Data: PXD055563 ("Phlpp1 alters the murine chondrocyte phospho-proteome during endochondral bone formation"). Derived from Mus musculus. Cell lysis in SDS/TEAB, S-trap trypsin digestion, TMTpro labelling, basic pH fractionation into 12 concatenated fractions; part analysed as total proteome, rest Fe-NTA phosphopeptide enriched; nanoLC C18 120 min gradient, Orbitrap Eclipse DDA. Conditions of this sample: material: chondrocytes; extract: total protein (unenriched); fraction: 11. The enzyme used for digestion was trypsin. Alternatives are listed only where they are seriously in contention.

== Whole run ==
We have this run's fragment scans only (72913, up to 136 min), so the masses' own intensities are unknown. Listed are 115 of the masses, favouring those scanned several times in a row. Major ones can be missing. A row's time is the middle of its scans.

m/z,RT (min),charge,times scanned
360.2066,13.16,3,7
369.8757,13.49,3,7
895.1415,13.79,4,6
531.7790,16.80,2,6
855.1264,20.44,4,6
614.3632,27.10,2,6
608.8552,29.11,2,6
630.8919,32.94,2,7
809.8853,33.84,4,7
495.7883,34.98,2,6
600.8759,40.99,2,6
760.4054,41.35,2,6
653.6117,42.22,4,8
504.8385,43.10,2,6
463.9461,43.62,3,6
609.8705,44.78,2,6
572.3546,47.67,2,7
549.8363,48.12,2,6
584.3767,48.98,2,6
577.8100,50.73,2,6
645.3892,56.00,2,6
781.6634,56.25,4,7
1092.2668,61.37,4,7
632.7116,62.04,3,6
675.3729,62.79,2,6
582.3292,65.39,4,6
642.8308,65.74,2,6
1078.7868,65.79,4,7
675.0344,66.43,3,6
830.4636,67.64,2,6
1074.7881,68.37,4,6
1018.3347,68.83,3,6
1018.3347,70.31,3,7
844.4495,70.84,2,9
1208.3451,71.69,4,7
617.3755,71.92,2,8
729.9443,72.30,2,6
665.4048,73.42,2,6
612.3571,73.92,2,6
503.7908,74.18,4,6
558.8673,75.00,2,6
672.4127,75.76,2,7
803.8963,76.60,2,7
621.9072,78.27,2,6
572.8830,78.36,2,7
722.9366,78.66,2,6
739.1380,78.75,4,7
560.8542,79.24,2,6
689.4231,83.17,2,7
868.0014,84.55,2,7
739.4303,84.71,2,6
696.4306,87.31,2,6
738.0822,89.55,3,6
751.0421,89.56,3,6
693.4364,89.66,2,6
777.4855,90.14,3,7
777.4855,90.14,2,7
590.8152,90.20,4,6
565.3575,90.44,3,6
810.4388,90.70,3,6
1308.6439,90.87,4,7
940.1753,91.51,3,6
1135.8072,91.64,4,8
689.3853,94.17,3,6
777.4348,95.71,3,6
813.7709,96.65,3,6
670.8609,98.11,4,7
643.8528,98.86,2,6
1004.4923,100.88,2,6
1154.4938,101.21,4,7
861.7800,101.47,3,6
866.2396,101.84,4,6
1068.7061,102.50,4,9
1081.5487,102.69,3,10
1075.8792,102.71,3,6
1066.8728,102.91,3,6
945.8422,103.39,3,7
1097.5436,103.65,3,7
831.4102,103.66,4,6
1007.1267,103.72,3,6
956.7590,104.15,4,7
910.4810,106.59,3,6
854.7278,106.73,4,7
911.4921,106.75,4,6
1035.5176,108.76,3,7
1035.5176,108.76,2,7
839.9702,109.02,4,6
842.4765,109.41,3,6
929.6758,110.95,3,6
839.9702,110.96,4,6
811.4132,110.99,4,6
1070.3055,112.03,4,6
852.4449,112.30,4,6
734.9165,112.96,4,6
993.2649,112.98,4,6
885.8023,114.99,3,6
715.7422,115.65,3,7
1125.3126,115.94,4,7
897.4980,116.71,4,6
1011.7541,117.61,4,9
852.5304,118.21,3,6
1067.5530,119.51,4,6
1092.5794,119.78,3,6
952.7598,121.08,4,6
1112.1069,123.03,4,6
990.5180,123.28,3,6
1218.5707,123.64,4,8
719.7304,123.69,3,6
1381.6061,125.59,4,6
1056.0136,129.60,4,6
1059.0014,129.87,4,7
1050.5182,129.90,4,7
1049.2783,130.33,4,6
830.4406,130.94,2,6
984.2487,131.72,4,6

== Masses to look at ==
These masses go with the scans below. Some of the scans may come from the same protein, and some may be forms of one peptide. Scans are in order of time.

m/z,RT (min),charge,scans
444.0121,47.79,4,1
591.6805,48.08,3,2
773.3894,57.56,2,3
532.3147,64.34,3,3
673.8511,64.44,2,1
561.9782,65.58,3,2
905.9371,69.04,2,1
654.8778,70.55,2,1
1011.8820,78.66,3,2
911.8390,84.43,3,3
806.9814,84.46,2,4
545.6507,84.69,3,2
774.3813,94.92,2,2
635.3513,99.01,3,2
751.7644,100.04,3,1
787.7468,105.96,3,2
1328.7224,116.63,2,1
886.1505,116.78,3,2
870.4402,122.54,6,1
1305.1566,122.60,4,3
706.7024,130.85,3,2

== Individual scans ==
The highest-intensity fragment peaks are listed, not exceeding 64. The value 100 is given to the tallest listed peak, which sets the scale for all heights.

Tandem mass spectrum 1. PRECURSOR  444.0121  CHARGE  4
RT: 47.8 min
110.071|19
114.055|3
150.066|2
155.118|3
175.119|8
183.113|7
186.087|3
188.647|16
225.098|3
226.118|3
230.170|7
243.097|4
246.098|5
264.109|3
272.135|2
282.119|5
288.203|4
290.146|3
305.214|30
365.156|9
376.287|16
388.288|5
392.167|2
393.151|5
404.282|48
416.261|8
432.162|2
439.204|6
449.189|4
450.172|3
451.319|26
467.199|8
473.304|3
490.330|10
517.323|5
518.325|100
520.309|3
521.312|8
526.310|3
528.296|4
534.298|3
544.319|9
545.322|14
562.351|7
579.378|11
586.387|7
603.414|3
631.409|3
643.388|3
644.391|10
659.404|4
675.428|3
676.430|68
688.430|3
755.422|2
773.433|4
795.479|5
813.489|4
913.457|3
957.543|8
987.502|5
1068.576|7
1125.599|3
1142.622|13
Sequence: [TMTpro]-VNIGQGSHPQK[TMTpro], 0.99
Source protein: Filamin-B (Flnb, Q80X90)
Peak assignments: y(1) at 451.32, y(2) at 579.38, y(3) at 676.43, y(4) at 813.49, y(6) at 957.54, y(8) at 1142.62, b(1) at 404.28, b(2) at 518.33, b(3) at 631.41, b(4) at 688.43, y(2)-NH3 at 562.35, y(3)-NH3 at 659.40, y(4)-H2O at 795.48, y(7)-NH3 at 1068.58, y(7)-H2O^2+ at 534.30, y(8)-NH3 at 1125.60, a(1) at 376.29, a(2) at 490.33, a(3) at 603.41, internal GQ at 186.09, internal SH at 225.10, internal PQ at 226.12, internal GSH-H2O at 264.11, internal GSH at 282.12, imm H at 110.07, whole tag at 305.21

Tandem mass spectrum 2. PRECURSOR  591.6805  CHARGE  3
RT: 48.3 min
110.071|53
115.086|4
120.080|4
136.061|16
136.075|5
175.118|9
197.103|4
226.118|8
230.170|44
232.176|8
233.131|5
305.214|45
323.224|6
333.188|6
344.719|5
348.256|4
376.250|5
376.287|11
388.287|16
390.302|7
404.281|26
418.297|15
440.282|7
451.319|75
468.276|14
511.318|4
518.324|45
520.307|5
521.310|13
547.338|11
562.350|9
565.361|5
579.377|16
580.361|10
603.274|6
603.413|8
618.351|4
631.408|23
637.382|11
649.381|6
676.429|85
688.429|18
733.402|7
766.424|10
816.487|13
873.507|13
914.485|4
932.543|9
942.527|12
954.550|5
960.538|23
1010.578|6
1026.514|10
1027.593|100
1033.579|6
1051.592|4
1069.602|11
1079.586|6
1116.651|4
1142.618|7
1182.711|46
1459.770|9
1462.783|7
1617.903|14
Same neutral mass as scan 1, at another charge. Shared peaks include that scan's b(1), b(2), b(3), b(4), y(1), y(2), y(3) and y(8).
Sequence: [TMTpro]-VNIGQGSHPQK[TMTpro], 0.99
Source protein: Filamin-B (Flnb, Q80X90)
Peak assignments: y(1) at 451.32, y(2) at 579.38, y(3) at 676.43, y(8) at 1142.62, b(1) at 404.28, b(2) at 518.32, b(3) at 631.41, b(4) at 688.43, b(5) at 816.49, b(6) at 873.51, b(7) at 960.54, y(2)-NH3 at 562.35, b(7)-H2O at 942.53, b(8)-H2O at 1079.59, a(1) at 376.29, a(3) at 603.41, a(7) at 932.54, internal PQ at 226.12, imm H at 110.07, whole tag at 305.21

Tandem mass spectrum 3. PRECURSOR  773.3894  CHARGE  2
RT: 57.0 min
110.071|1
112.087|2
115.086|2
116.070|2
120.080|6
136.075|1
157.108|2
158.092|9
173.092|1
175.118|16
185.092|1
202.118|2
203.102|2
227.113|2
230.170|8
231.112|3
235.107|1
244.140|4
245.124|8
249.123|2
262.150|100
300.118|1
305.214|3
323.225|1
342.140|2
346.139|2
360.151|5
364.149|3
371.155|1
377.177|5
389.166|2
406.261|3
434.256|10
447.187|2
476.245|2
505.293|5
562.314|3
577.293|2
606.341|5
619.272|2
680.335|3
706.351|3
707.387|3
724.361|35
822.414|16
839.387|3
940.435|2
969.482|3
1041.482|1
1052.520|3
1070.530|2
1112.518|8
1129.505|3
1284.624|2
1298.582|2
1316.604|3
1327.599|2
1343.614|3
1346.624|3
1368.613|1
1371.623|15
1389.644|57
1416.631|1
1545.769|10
Sequence: [TMTpro]-EATTDFTVDSR, 0.99
Source protein: Filamin-B (Flnb, Q80X90)
Peak assignments: y(1) at 175.12, y(2) at 262.15, y(3) at 377.18, y(4) at 476.25, y(5) at 577.29, y(6) at 724.36, y(7) at 839.39, y(8) at 940.44, y(9) at 1041.48, y(10) at 1112.52, b(1) at 434.26, b(2) at 505.29, b(3) at 606.34, b(4) at 707.39, b(5) at 822.41, b(6) at 969.48, b(7) at 1070.53, b(9) at 1284.62, y(1)-H2O at 157.11, y(1)-NH3 at 158.09, y(2)-H2O at 244.14, y(2)-NH3 at 245.12, y(3)-NH3 at 360.15, y(6)-H2O at 706.35, b(7)-H2O at 1052.52, a(1) at 406.26, precursor at 1545.77, internal AT at 173.09, internal TT-H2O at 185.09, internal TT at 203.10, internal FT-H2O at 231.11, internal FT at 249.12, internal TDF-H2O at 346.14, internal TDF at 364.15, internal ATTD at 389.17, imm R-NH3 at 112.09, imm F at 120.08, whole tag at 305.21

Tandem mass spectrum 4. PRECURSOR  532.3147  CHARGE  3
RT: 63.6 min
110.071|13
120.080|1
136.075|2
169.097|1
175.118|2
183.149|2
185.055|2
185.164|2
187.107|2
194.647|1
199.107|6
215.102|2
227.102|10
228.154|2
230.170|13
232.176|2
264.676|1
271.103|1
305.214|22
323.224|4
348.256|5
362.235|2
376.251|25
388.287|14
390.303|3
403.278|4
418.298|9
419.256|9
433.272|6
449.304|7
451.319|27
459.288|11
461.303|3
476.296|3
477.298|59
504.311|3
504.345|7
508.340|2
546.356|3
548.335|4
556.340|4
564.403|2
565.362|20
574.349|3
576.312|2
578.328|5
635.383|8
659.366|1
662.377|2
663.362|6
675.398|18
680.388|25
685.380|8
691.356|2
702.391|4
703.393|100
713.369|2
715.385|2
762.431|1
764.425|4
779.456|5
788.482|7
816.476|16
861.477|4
Sequence: [TMTpro]-ATPEIVDNK[TMTpro], 0.99
Source protein: Filamin-B (Flnb, Q80X90)
Peak assignments: y(1) at 451.32, y(2) at 565.36, y(3) at 680.39, y(4) at 779.46, b(1) at 376.25, b(2) at 477.30, b(3) at 574.35, b(4) at 703.39, b(5) at 816.48, y(2)-NH3 at 548.34, y(3)-H2O at 662.38, y(3)-NH3 at 663.36, y(4)-NH3 at 762.43, b(2)-H2O at 459.29, b(3)-H2O at 556.34, b(4)-H2O at 685.38, a(1) at 348.26, a(2) at 449.30, a(3) at 546.36, a(4) at 675.40, a(5) at 788.48, internal VD-CO at 187.11, internal TP at 199.11, internal VD at 215.10, internal PE at 227.10, whole tag at 305.21

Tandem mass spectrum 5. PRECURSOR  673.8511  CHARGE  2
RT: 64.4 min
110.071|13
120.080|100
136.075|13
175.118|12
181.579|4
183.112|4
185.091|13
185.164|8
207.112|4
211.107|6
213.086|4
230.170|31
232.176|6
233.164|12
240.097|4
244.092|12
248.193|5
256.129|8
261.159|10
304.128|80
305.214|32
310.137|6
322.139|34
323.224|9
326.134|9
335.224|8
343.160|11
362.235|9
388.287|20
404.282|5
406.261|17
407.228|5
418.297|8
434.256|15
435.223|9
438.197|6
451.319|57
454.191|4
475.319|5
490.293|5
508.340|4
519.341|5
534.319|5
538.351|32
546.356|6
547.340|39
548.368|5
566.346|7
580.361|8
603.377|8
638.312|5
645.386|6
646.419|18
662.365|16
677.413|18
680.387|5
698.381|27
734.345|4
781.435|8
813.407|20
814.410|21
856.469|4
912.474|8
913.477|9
Sequence: SSFLVDC[Carbamidomethyl]SK[TMTpro], 0.99
Source protein: Filamin-B (Flnb, Q80X90)
Peak assignments: y(1) at 451.32, y(2) at 538.35, y(3) at 698.38, y(4) at 813.41, y(5) at 912.47, b(3) at 322.14, b(4) at 435.22, b(3)-H2O at 304.13, a(4) at 407.23, internal FL-CO at 233.16, internal FL at 261.16, imm F at 120.08, whole tag at 305.21, y(4) 13C at 814.41, y(5) 13C at 913.48

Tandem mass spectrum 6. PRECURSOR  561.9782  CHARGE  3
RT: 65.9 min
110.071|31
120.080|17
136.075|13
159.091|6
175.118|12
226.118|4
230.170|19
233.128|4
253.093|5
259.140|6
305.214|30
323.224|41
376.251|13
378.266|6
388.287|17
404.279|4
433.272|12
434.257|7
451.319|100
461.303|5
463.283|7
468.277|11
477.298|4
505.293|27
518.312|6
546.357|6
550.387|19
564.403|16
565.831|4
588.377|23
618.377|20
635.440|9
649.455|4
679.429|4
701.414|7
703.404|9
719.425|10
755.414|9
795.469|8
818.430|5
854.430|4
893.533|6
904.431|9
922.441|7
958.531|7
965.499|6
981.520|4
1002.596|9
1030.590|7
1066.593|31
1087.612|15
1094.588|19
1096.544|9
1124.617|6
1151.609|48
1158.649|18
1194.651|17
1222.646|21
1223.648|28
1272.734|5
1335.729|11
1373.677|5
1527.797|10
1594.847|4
Sequence: [TMTpro]-AEITFDDHK[TMTpro], 0.99
Source protein: Filamin-B (Flnb, Q80X90)
Peak assignments: y(1) at 451.32, y(2) at 588.38, y(3) at 703.40, y(4) at 818.43, y(5) at 965.50, b(1) at 376.25, b(2) at 505.29, b(3) at 618.38, b(4) at 719.43, b(6) at 981.52, b(7) at 1096.54, b(4)-H2O at 701.41, a(2) at 477.30, imm H at 110.07, imm F at 120.08, whole tag at 305.21

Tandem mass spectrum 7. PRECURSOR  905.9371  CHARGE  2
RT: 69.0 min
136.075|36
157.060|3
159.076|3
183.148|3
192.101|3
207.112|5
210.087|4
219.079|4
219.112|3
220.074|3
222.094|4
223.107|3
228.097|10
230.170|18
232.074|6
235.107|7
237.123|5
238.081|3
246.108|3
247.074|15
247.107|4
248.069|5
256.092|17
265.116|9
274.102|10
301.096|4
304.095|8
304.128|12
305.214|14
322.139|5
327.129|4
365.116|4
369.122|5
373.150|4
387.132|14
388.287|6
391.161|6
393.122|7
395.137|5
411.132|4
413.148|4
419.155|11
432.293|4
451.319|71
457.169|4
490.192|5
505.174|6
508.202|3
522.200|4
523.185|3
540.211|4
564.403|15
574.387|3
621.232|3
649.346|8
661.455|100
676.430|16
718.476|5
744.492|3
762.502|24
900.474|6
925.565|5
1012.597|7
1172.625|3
Sequence: MDGTYAC[Carbamidomethyl]SYTPLK[TMTpro], 0.99
Source protein: Filamin-B (Flnb, Q80X90)
Peak assignments: y(1) at 451.32, y(2) at 564.40, y(3) at 661.46, y(4) at 762.50, y(5) at 925.57, y(6) at 1012.60, y(7) at 1172.63, b(2) at 247.07, b(3) at 304.10, y(4)-H2O at 744.49, b(4)-H2O at 387.13, b(6)-H2O at 621.23, a(2) at 219.08, internal GT at 159.08, internal YA-CO at 207.11, internal C[Carbamidomethyl]S-CO at 220.07, internal AC[Carbamidomethyl] at 232.07, internal YA at 235.11, internal TY-CO at 237.12, internal TY-H2O at 247.11, internal C[Carbamidomethyl]S at 248.07, internal DGT-H2O at 256.09, internal TY at 265.12, internal DGT at 274.10, internal GTY-H2O at 304.13, internal GTY at 322.14, internal C[Carbamidomethyl]SY-H2O at 393.12, internal YAC[Carbamidomethyl] at 395.14, internal C[Carbamidomethyl]SY at 411.13, imm Y at 136.08, whole tag at 305.21

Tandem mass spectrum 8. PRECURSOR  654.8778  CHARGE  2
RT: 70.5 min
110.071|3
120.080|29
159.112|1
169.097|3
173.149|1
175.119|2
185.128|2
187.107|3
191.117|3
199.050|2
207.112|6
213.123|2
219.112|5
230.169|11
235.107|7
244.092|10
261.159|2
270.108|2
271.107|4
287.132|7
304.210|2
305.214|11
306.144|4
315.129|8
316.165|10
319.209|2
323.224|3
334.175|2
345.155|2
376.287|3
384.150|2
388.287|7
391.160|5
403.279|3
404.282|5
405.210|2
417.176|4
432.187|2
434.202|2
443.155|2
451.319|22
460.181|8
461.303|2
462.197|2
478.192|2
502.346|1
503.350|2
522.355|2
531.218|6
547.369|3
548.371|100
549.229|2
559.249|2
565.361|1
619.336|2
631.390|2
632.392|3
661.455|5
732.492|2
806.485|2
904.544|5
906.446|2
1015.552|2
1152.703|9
Sequence: VSFAGDAIPK[TMTpro], 0.99
Source protein: Filamin-B (Flnb, Q80X90)
Peak assignments: y(1) at 451.32, y(2) at 548.37, y(3) at 661.46, y(4) at 732.49, y(6) at 904.54, b(2) at 187.11, b(3) at 334.18, b(4) at 405.21, b(2)-H2O at 169.10, b(3)-H2O at 316.17, b(6)-H2O at 559.25, a(2) at 159.11, internal AI at 185.13, internal FA-CO at 191.12, internal SF-CO at 207.11, internal FA at 219.11, internal SF at 235.11, internal AGD at 244.09, internal SFA at 306.14, internal AGDA at 315.13, internal FAGD at 391.16, imm F at 120.08, whole tag at 305.21

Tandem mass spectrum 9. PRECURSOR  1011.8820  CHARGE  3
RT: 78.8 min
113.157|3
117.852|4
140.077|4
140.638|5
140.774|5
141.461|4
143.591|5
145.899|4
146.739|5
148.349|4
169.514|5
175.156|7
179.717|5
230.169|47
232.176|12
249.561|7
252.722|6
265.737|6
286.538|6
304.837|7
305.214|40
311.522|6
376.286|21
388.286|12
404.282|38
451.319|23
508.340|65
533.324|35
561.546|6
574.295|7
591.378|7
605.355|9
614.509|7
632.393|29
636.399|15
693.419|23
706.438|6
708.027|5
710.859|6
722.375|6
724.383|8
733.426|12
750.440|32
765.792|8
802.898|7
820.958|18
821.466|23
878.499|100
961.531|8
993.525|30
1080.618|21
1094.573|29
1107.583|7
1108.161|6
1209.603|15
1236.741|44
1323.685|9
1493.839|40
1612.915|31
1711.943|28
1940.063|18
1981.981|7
Sequence: [TMTpro]-VEVGK[TMTpro]DQEFAIDTN[Deamidated]GAGGQGK[TMTpro], 0.99
Source protein: Filamin-B (Flnb, Q80X90)
Peak assignments: y(1) at 451.32, y(2) at 508.34, y(3) at 636.40, y(4) at 693.42, y(5) at 750.44, y(7) at 878.50, y(8) at 993.53, y(9) at 1094.57, y(10) at 1209.60, b(1) at 404.28, b(2) at 533.32, b(3) at 632.39, b(6) at 1236.74, b(8) at 1493.84, b(9)^2+ at 820.96, b(10) at 1711.94, b(12) at 1940.06, b(12)-H2O^2+ at 961.53, a(1) at 376.29, internal GK[TMTpro]D at 605.36, whole tag at 305.21, b(9)^2+ 13C at 821.47

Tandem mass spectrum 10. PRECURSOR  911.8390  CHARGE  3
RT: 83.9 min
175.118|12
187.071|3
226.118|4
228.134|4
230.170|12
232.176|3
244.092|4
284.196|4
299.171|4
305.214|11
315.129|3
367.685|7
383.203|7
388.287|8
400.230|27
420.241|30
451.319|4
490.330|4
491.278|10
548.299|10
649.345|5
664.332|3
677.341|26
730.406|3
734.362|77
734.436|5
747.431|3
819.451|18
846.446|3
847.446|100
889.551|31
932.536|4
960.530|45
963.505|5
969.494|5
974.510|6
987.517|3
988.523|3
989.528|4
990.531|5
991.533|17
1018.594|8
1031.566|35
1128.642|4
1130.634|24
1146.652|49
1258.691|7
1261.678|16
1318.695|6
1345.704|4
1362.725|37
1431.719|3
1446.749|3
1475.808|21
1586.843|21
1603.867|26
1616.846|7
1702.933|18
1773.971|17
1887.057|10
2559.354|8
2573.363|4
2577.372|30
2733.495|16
Sequence: [TMTpro]-DAGEGLLAVQITDQEGK[TMTpro]PQR, 0.99
Source protein: Filamin-B (Flnb, Q80X90)
Peak assignments: y(1) at 175.12, y(3) at 400.23, y(5) at 889.55, y(6) at 1018.59, y(7) at 1146.65, y(8) at 1261.68, y(9) at 1362.73, y(10) at 1475.81, y(11) at 1603.87, y(12) at 1702.93, y(13) at 1773.97, y(14) at 1887.06, b(1) at 420.24, b(2) at 491.28, b(3) at 548.30, b(4) at 677.34, b(5) at 734.36, b(6) at 847.45, b(7) at 960.53, b(8) at 1031.57, b(9) at 1130.63, b(10) at 1258.69, y(3)-NH3 at 383.20, y(7)-H2O at 1128.64, y(9)-NH3 at 1345.70, y(11)-NH3 at 1586.84, a(4) at 649.35, a(6) at 819.45, a(7) at 932.54, precursor at 2733.50, internal GE at 187.07, internal PQ at 226.12, internal VQ at 228.13, internal DQ at 244.09, internal GLL at 284.20, internal AVQ at 299.17, internal QEG at 315.13, internal GK[TMTpro] at 490.33, internal QEGK[TMTpro] at 747.43, whole tag at 305.21

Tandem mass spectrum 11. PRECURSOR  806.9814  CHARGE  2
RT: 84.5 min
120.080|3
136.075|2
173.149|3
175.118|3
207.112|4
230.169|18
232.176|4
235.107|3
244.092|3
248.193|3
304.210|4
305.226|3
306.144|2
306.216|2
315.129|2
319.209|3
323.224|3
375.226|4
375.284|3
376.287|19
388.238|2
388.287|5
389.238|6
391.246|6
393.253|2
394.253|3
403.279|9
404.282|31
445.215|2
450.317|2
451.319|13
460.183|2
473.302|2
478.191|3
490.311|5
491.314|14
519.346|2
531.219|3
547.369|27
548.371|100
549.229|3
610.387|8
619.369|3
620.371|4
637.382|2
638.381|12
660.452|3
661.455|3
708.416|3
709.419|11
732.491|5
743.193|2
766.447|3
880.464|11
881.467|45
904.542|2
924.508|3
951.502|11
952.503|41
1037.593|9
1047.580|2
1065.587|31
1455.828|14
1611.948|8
Relative to scan 8, this peptide measures about 304.21 Da heavier. The peaks in common include that scan's y(1), y(2), y(3), y(4) and y(6). Moved by the same mass: scan 8's b(2) to 491.31, b(3) to 638.38, b(4) to 709.42.
Sequence: [TMTpro]-VSFAGDAIPK[TMTpro], 0.99
Source protein: Filamin-B (Flnb, Q80X90)
Peak assignments: y(1) at 451.32, y(2) at 548.37, y(3) at 661.46, y(4) at 732.49, y(6) at 904.54, b(1) at 404.28, b(2) at 491.31, b(3) at 638.38, b(4) at 709.42, b(5) at 766.45, b(6) at 881.47, b(7) at 952.50, b(8) at 1065.59, b(2)-H2O at 473.30, b(3)-H2O at 620.37, b(8)-H2O at 1047.58, a(1) at 376.29, a(3) at 610.39, a(7) at 924.51, a(8) at 1037.59, internal SF-CO at 207.11, internal SF at 235.11, internal AGD at 244.09, internal SFA at 306.14, internal AGDA at 315.13, imm F at 120.08

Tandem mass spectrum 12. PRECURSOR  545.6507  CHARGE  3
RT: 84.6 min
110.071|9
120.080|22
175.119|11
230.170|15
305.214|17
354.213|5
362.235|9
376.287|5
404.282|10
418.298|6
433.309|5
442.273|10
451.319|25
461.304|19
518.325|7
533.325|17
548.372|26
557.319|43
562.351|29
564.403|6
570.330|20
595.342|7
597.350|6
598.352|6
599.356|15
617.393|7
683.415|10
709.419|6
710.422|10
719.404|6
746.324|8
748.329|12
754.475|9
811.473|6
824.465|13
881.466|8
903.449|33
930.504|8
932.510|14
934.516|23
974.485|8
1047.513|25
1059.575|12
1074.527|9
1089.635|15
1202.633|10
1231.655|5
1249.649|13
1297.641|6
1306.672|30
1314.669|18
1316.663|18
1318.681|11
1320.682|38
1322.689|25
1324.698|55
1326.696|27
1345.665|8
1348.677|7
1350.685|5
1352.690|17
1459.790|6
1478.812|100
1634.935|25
Sequence: [TMTpro]-VSFAGDAIPK[TMTpro] and a sodium ion in place of a proton (+21.982 Da), position not fixed by the fragments, 0.40
Source protein: Filamin-B (Flnb, Q80X90), if the peptide is right
Peak assignments: y(1) at 451.32, y(2) at 548.37, y(9) at 1231.66, b(1) at 404.28, b(4) at 709.42, b(6) at 903.45, b(7) at 974.49, y(1)-H2O at 433.31, a(1) at 376.29, precursor at 1634.94, imm F at 120.08, whole tag at 305.21

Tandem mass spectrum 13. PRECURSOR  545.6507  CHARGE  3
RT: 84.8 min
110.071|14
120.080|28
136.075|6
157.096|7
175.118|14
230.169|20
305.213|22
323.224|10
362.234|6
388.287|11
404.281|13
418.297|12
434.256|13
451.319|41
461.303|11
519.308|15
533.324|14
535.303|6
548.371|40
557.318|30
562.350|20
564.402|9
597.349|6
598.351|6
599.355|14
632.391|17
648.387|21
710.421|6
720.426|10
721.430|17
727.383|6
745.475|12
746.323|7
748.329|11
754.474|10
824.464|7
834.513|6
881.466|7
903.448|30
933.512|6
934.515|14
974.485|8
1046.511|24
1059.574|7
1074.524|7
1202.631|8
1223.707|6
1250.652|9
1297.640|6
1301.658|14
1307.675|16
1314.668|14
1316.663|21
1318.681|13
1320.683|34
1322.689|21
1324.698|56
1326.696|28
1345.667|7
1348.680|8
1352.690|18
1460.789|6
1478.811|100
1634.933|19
Against scan 11, the neutral mass is about 21.98 Da heavier. Shared peaks include scan 11's b(1), y(1) and y(2). Shifted by that mass: that scan's b(6) to 903.45, b(7) to 974.49.
Sequence: [TMTpro]-VSFAGDAIPK[TMTpro] with a sodium ion in place of a proton (+21.982 Da); the site is not settled, 0.90
Source protein: Filamin-B (Flnb, Q80X90)
Peak assignments: y(1) at 451.32, y(2) at 548.37, b(1) at 404.28, b(6) at 903.45, b(7) at 974.49, precursor at 1634.93, imm F at 120.08, whole tag at 305.21

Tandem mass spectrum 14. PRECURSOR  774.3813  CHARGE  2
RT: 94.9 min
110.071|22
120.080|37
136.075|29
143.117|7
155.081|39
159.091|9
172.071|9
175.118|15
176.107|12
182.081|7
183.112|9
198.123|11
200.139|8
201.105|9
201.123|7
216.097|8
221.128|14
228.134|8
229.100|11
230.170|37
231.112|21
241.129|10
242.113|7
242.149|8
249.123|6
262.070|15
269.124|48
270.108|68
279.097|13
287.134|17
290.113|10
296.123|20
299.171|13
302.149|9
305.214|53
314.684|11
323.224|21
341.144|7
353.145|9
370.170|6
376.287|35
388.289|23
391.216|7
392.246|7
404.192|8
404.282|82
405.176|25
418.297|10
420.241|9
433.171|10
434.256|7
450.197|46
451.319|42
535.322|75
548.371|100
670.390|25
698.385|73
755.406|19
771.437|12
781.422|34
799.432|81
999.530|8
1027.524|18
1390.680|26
Sequence: [TMTpro]-VMYTPMAPGNY, 0.99
Source protein: Filamin-B (Flnb, Q80X90)
Peak assignments: y(1) at 182.08, y(2) at 296.12, y(3) at 353.15, y(4) at 450.20, b(1) at 404.28, b(2) at 535.32, b(3) at 698.39, b(4) at 799.43, b(6) at 1027.52, y(2)-NH3 at 279.10, y(4)-NH3 at 433.17, b(4)-H2O at 781.42, a(1) at 376.29, a(3) at 670.39, a(4) at 771.44, a(6) at 999.53, internal PGN at 269.12, imm Y at 136.08, whole tag at 305.21

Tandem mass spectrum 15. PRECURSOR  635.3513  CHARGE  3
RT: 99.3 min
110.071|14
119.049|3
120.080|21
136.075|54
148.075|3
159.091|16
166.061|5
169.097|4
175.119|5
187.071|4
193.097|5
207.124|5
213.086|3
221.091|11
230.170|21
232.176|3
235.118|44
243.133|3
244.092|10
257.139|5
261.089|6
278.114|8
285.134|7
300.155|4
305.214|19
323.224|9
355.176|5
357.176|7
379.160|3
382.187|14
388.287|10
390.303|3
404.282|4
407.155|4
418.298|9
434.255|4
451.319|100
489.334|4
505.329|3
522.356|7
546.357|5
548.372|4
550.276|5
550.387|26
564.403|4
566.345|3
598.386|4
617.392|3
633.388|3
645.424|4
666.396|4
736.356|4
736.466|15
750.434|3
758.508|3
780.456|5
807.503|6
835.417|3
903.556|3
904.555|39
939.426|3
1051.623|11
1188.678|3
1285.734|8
Sequence: YGGELVPHFPAWVK[TMTpro], 0.99
Source protein: Filamin-B (Flnb, Q80X90)
Peak assignments: y(1) at 451.32, y(2) at 550.39, y(3) at 736.47, y(4) at 807.50, y(5) at 904.56, y(6) at 1051.62, y(7) at 1188.68, y(8) at 1285.73, b(2) at 221.09, b(3) at 278.11, b(4) at 407.16, a(2) at 193.10, a(4) at 379.16, internal PA at 169.10, internal GE at 187.07, internal PH-CO at 207.12, internal PH at 235.12, internal EL at 243.13, internal GGE at 244.09, internal HF-CO at 257.14, internal HF at 285.13, internal GEL at 300.16, internal PAW at 355.18, internal GGEL at 357.18, internal PHF at 382.19, internal PHFPA at 550.28, internal PHFPAW at 736.36, imm H at 110.07, imm F at 120.08, imm Y at 136.08, imm W at 159.09, whole tag at 305.21

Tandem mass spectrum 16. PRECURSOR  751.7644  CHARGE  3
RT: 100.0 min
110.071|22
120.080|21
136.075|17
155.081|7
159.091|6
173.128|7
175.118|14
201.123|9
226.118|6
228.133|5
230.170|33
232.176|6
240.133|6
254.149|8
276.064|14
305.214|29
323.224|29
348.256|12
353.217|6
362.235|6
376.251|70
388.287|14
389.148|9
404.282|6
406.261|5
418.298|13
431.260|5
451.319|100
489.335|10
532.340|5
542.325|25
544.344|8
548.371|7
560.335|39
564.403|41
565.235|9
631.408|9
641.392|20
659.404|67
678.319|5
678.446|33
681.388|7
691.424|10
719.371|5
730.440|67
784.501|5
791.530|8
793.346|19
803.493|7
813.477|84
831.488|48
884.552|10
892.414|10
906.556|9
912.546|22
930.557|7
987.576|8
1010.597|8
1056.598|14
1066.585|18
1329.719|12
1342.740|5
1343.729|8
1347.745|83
Sequence: [TMTpro]-AP[Oxidation]AVATVGSIC[Carbamidomethyl]DLNLK[TMTpro], 0.75
Source protein: Filamin-B (Flnb, Q80X90), if the peptide is right
Peak assignments: y(1) at 451.32, y(2) at 564.40, y(3) at 678.45, y(4) at 791.53, y(5) at 906.56, y(6) at 1066.59, b(1) at 376.25, b(3) at 560.34, b(4) at 659.40, b(5) at 730.44, b(6) at 831.49, b(7) at 930.56, b(8) at 987.58, b(3)-H2O at 542.33, b(4)-H2O at 641.39, b(6)-H2O at 813.48, b(7)-H2O at 912.55, b(9)-H2O at 1056.60, b(11)-H2O at 1329.72, a(1) at 348.26, a(3) at 532.34, a(4) at 631.41, a(6) at 803.49, internal TV-CO at 173.13, internal TV at 201.12, internal LN at 228.13, internal C[Carbamidomethyl]D at 276.06, internal IC[Carbamidomethyl]D at 389.15, whole tag at 305.21

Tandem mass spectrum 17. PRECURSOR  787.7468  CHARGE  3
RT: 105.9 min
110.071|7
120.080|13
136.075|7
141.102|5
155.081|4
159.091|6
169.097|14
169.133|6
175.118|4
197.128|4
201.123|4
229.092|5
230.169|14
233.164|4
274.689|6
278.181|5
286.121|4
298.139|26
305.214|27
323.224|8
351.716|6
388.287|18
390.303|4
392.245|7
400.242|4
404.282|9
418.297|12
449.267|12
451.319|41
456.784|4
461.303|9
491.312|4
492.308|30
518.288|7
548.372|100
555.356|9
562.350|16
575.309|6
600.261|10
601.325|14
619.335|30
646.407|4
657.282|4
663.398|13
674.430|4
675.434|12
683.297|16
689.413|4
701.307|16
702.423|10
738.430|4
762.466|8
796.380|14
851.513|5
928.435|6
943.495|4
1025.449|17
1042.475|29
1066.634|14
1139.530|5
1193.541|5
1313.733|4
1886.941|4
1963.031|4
Sequence: [TMTpro]-SGC[Trioxidation]TINNPAEFIVDPK[TMTpro], 0.90
Source protein: Filamin-B (Flnb, Q80X90)
Peak assignments: y(1) at 451.32, y(2) at 548.37, y(2)^2+ at 274.69, y(3) at 663.40, y(4) at 762.47, b(1) at 392.25, b(2) at 449.27, b(3) at 600.26, b(4) at 701.31, b(6) at 928.44, b(7) at 1042.48, b(8) at 1139.53, b(4)-H2O at 683.30, b(5)-H2O at 796.38, b(7)-NH3 at 1025.45, b(9)-NH3 at 1193.54, internal PA-CO at 141.10, internal PA at 169.10, internal NN at 229.09, internal PAE at 298.14, imm F at 120.08, whole tag at 305.21

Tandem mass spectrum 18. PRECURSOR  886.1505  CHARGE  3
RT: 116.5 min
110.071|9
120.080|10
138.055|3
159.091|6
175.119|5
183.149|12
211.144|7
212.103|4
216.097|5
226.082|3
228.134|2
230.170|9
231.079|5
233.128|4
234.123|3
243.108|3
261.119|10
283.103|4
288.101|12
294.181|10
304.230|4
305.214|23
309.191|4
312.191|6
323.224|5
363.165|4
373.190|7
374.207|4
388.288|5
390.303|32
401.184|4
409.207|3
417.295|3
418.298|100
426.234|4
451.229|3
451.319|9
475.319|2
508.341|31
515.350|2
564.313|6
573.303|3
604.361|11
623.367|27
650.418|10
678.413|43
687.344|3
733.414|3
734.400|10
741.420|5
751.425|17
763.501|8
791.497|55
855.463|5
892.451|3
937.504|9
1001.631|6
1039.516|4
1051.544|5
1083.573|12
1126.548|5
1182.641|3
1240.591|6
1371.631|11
Sequence: [TMTpro]-IPYLPITNFNQNWQDGK[TMTpro], 0.99
Source protein: Filamin-B (Flnb, Q80X90)
Peak assignments: y(1) at 451.32, y(2) at 508.34, y(3) at 623.37, y(3)^2+ at 312.19, y(4) at 751.43, y(5) at 937.50, y(6) at 1051.54, b(1) at 418.30, b(2) at 515.35, b(3) at 678.41, b(4) at 791.50, b(6) at 1001.63, y(4)-H2O at 733.41, y(4)-NH3 at 734.40, a(1) at 390.30, a(3) at 650.42, a(4) at 763.50, internal LP-CO at 183.15, internal LP at 211.14, internal TN at 216.10, internal NQ at 243.11, internal TNF at 363.17, internal PYL at 374.21, internal PITN at 426.23, internal PITNF at 573.30, internal PITNFN at 687.34, imm F at 120.08, imm W at 159.09, whole tag at 305.21

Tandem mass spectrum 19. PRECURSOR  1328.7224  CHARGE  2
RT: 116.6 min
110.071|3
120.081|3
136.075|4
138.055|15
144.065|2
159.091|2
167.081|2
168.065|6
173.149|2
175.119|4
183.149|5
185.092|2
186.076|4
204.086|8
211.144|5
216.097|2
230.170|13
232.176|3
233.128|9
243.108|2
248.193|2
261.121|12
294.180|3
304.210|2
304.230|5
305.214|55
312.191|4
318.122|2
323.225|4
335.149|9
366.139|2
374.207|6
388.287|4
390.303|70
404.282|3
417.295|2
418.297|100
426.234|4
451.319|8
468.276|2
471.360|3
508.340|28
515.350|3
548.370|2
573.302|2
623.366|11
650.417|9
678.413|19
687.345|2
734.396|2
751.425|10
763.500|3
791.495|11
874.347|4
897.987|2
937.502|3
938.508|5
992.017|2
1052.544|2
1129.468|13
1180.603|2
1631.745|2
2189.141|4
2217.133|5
The same neutral mass as scan 18, at another charge and at about the same time. Shared peaks include that scan's b(2), b(3), b(4), y(1), y(2), y(3), y(4) and y(5).
Sequence: [TMTpro]-IPYLPITNFNQNWQDGK[TMTpro], 0.99
Source protein: Filamin-B (Flnb, Q80X90)
Peak assignments: y(1) at 451.32, y(2) at 508.34, y(3) at 623.37, y(4) at 751.43, y(5) at 937.50, b(1) at 418.30, b(2) at 515.35, b(3) at 678.41, b(4) at 791.50, y(4)-NH3 at 734.40, a(1) at 390.30, a(3) at 650.42, a(4) at 763.50, internal LP-CO at 183.15, internal LP at 211.14, internal TN at 216.10, internal PY-CO at 233.13, internal NQ at 243.11, internal PY at 261.12, internal PIT-H2O at 294.18, internal PIT at 312.19, internal PYL at 374.21, internal PITN at 426.23, internal PITNF at 573.30, internal PITNFN at 687.35, imm F at 120.08, imm Y at 136.08, imm W at 159.09, whole tag at 305.21

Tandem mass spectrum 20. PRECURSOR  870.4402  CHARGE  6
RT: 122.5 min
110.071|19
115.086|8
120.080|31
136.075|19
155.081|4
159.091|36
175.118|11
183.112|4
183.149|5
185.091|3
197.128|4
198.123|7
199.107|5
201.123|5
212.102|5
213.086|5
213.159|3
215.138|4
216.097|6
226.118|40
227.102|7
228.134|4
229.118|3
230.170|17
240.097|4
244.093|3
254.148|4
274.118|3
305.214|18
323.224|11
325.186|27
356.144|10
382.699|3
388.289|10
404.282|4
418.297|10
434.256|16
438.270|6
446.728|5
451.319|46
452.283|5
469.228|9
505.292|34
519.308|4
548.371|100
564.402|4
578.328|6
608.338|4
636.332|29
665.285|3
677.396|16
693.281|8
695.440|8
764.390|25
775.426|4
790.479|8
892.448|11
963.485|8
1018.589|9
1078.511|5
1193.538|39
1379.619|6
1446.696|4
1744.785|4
Sequence: [TMTpro]-EAMQQADDWLGVPQVITPEEIIHPDVDEHSVM[Oxidation]TYLSQFPK[TMTpro], 0.90
Source protein: Filamin-B (Flnb, Q80X90)
Peak assignments: y(1) at 451.32, y(2) at 548.37, y(3) at 695.44, b(1) at 434.26, b(2) at 505.29, b(3) at 636.33, b(4) at 764.39, b(5) at 892.45, b(6) at 963.49, b(7) at 1078.51, b(8) at 1193.54, b(9) at 1379.62, a(3) at 608.34, internal LS-H2O at 183.11, internal PD-CO at 185.09, internal VP at 197.13, internal PQ-CO at 198.12, internal TP at 199.11, internal LS at 201.12, internal PD at 213.09, internal VI at 213.16, internal IT at 215.14, internal SQ at 216.10, internal PQ at 226.12, internal PE at 227.10, internal QV at 228.13, internal GVP at 254.15, internal VPQ at 325.19, internal PEE at 356.14, internal PQVI at 438.27, internal PEEI at 469.23, internal PDVDEH at 693.28, imm H at 110.07, imm F at 120.08, imm Y at 136.08, imm W at 159.09, whole tag at 305.21

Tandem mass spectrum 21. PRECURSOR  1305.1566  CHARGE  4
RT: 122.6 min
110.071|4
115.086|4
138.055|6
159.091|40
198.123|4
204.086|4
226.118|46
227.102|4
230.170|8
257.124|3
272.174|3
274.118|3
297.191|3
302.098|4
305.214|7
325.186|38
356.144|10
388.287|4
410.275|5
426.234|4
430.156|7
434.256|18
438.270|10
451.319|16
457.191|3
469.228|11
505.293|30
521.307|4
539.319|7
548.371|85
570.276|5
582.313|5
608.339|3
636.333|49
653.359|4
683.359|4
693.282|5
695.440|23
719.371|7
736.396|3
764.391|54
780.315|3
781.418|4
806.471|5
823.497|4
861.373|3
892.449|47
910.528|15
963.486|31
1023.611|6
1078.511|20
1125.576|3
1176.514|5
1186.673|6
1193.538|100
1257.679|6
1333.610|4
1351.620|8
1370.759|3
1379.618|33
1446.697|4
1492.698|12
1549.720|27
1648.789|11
Same neutral mass as scan 20, at another charge and at about the same time. Recurring here: scan 20's b(5), b(6), b(7), b(8), b(9), y(1), y(2) and y(3).
Sequence: [TMTpro]-EAMQQADDWLGVPQVITPEEIIHPDVDEHSVM[Oxidation]TYLSQFPK[TMTpro], 0.90
Source protein: Filamin-B (Flnb, Q80X90)
Peak assignments: y(1) at 451.32, y(2) at 548.37, y(3) at 695.44, y(4) at 823.50, y(5) at 910.53, y(6) at 1023.61, y(7) at 1186.67, b(1) at 434.26, b(2) at 505.29, b(3) at 636.33, b(4) at 764.39, b(5) at 892.45, b(6) at 963.49, b(7) at 1078.51, b(8) at 1193.54, b(9) at 1379.62, b(10) at 1492.70, b(11) at 1549.72, b(12) at 1648.79, y(4)-NH3 at 806.47, y(9)-CH4SO at 1370.76, b(8)-NH3 at 1176.51, a(3) at 608.34, a(4) at 736.40, a(9) at 1351.62, internal PQ-CO at 198.12, internal PQ at 226.12, internal PE at 227.10, internal QQ at 257.12, internal ADD at 302.10, internal VPQ at 325.19, internal PEE at 356.14, internal QADD at 430.16, internal PQVI at 438.27, internal TPEE at 457.19, internal PEEI at 469.23, internal PQVIT at 539.32, internal PEEII at 582.31, internal PDVDEH at 693.28, internal PEEIIH at 719.37, imm H at 110.07, imm W at 159.09, whole tag at 305.21

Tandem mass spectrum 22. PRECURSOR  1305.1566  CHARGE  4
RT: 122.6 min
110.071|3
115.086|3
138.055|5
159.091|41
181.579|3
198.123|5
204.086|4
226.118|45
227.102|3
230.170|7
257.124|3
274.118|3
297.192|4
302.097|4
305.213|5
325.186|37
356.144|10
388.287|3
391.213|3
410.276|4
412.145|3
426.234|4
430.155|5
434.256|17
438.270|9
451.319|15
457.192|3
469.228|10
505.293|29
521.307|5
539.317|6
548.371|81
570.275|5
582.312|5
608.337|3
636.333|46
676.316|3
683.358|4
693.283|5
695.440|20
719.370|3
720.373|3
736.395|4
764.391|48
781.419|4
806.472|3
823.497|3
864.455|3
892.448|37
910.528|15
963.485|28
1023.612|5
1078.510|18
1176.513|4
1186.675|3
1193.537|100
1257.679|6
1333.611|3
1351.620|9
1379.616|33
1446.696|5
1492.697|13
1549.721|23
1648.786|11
Same precursor as scan 21 and at about the same time. Shared peaks include scan 21's b(12), y(1), y(2), y(3), y(4), y(5), y(6) and y(7).
Sequence: [TMTpro]-EAMQQADDWLGVPQVITPEEIIHPDVDEHSVM[Oxidation]TYLSQFPK[TMTpro], 0.90
Source protein: Filamin-B (Flnb, Q80X90)
Peak assignments: y(1) at 451.32, y(2) at 548.37, y(3) at 695.44, y(4) at 823.50, y(5) at 910.53, y(6) at 1023.61, y(7) at 1186.68, b(1) at 434.26, b(2) at 505.29, b(3) at 636.33, b(4) at 764.39, b(5) at 892.45, b(6) at 963.49, b(7) at 1078.51, b(8) at 1193.54, b(9) at 1379.62, b(10) at 1492.70, b(11) at 1549.72, b(12) at 1648.79, y(4)-NH3 at 806.47, b(8)-NH3 at 1176.51, a(3) at 608.34, a(4) at 736.40, a(5) at 864.46, a(9) at 1351.62, internal PQ-CO at 198.12, internal PQ at 226.12, internal PE at 227.10, internal QQ at 257.12, internal ADD at 302.10, internal VPQ at 325.19, internal PEE at 356.14, internal QADD at 430.16, internal PQVI at 438.27, internal TPEE at 457.19, internal PEEI at 469.23, internal PQVIT at 539.32, internal PEEII at 582.31, internal PDVDEH at 693.28, internal PEEIIH at 719.37, imm H at 110.07, imm W at 159.09, whole tag at 305.21

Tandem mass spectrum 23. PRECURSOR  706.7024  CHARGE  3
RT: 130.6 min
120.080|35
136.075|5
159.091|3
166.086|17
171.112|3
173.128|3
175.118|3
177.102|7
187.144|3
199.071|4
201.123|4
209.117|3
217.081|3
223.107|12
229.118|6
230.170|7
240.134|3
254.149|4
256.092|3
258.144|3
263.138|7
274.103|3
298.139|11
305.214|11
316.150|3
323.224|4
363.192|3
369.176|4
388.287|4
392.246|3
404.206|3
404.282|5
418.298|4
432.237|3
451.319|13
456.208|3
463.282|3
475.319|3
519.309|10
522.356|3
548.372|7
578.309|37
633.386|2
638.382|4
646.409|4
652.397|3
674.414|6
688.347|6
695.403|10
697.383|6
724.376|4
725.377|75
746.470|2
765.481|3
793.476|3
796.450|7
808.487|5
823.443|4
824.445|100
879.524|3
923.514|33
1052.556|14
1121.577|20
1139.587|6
Sequence: [TMTpro]-SADFVVESIGSEVGTLGF, 0.99
Source protein: Filamin-B (Flnb, Q80X90)
Peak assignments: y(1) at 166.09, y(2) at 223.11, b(1) at 392.25, b(2) at 463.28, b(3) at 578.31, b(4) at 725.38, b(5) at 824.45, b(6) at 923.51, b(7) at 1052.56, b(8) at 1139.59, b(8)-H2O at 1121.58, a(4) at 697.38, a(5) at 796.45, internal IG at 171.11, internal SI-CO at 173.13, internal ES-H2O at 199.07, internal SI at 201.12, internal ES at 217.08, internal VE at 229.12, internal SIG-H2O at 240.13, internal GSE-H2O at 256.09, internal SIG at 258.14, internal GSE at 274.10, internal VES-H2O at 298.14, internal VES at 316.15, imm F at 120.08, whole tag at 305.21

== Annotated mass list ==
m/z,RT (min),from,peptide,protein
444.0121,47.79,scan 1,[TMTpro]-VNIGQGSHPQK[TMTpro],Flnb
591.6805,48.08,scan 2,[TMTpro]-VNIGQGSHPQK[TMTpro],Flnb
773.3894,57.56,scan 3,[TMTpro]-EATTDFTVDSR,Flnb
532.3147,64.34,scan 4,[TMTpro]-ATPEIVDNK[TMTpro],Flnb
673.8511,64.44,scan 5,SSFLVDC[Carbamidomethyl]SK[TMTpro],Flnb
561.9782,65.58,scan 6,[TMTpro]-AEITFDDHK[TMTpro],Flnb
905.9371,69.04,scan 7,MDGTYAC[Carbamidomethyl]SYTPLK[TMTpro],Flnb
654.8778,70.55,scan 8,VSFAGDAIPK[TMTpro],Flnb
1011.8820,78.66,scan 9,[TMTpro]-VEVGK[TMTpro]DQEFAIDTN[Deamidated]GAGGQGK[TMTpro],Flnb
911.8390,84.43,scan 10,[TMTpro]-DAGEGLLAVQITDQEGK[TMTpro]PQR,Flnb
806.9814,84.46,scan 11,[TMTpro]-VSFAGDAIPK[TMTpro],Flnb
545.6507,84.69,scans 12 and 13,"[TMTpro]-VSFAGDAIPK[TMTpro] plus a sodium ion in place of a proton (+21.982 Da), site not determined",Flnb
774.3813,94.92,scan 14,[TMTpro]-VMYTPMAPGNY,Flnb
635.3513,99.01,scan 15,YGGELVPHFPAWVK[TMTpro],Flnb
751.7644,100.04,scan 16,[TMTpro]-AP[Oxidation]AVATVGSIC[Carbamidomethyl]DLNLK[TMTpro] (uncertain),"Flnb, if the peptide is right"
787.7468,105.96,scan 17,[TMTpro]-SGC[Trioxidation]TINNPAEFIVDPK[TMTpro],Flnb
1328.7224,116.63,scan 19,[TMTpro]-IPYLPITNFNQNWQDGK[TMTpro],Flnb
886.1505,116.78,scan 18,[TMTpro]-IPYLPITNFNQNWQDGK[TMTpro],Flnb
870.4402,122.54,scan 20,[TMTpro]-EAMQQADDWLGVPQVITPEEIIHPDVDEHSVM[Oxidation]TYLSQFPK[TMTpro],Flnb
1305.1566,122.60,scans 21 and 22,[TMTpro]-EAMQQADDWLGVPQVITPEEIIHPDVDEHSVM[Oxidation]TYLSQFPK[TMTpro],Flnb
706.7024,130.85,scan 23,[TMTpro]-SADFVVESIGSEVGTLGF,Flnb

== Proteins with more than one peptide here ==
- Scans 1, 2, 3, 4, 5, 6, 7, 8, 9, 10, 11, 13, 14, 15, 17, 18, 19, 20, 21, 22 and 23: 15 peptides of Filamin-B (Flnb, Q80X90). These scans cover residues 153-169, 200-239, 430-439, 567-584, 658-673, 700-712, 734-744, 956-976, 1208-1221, 1246-1256, 1546-1565, 1772-1780, 2236-2244, 2440-2450 and 2531-2539 of its 2602 residues. Scans 12 and 16 may belong here too.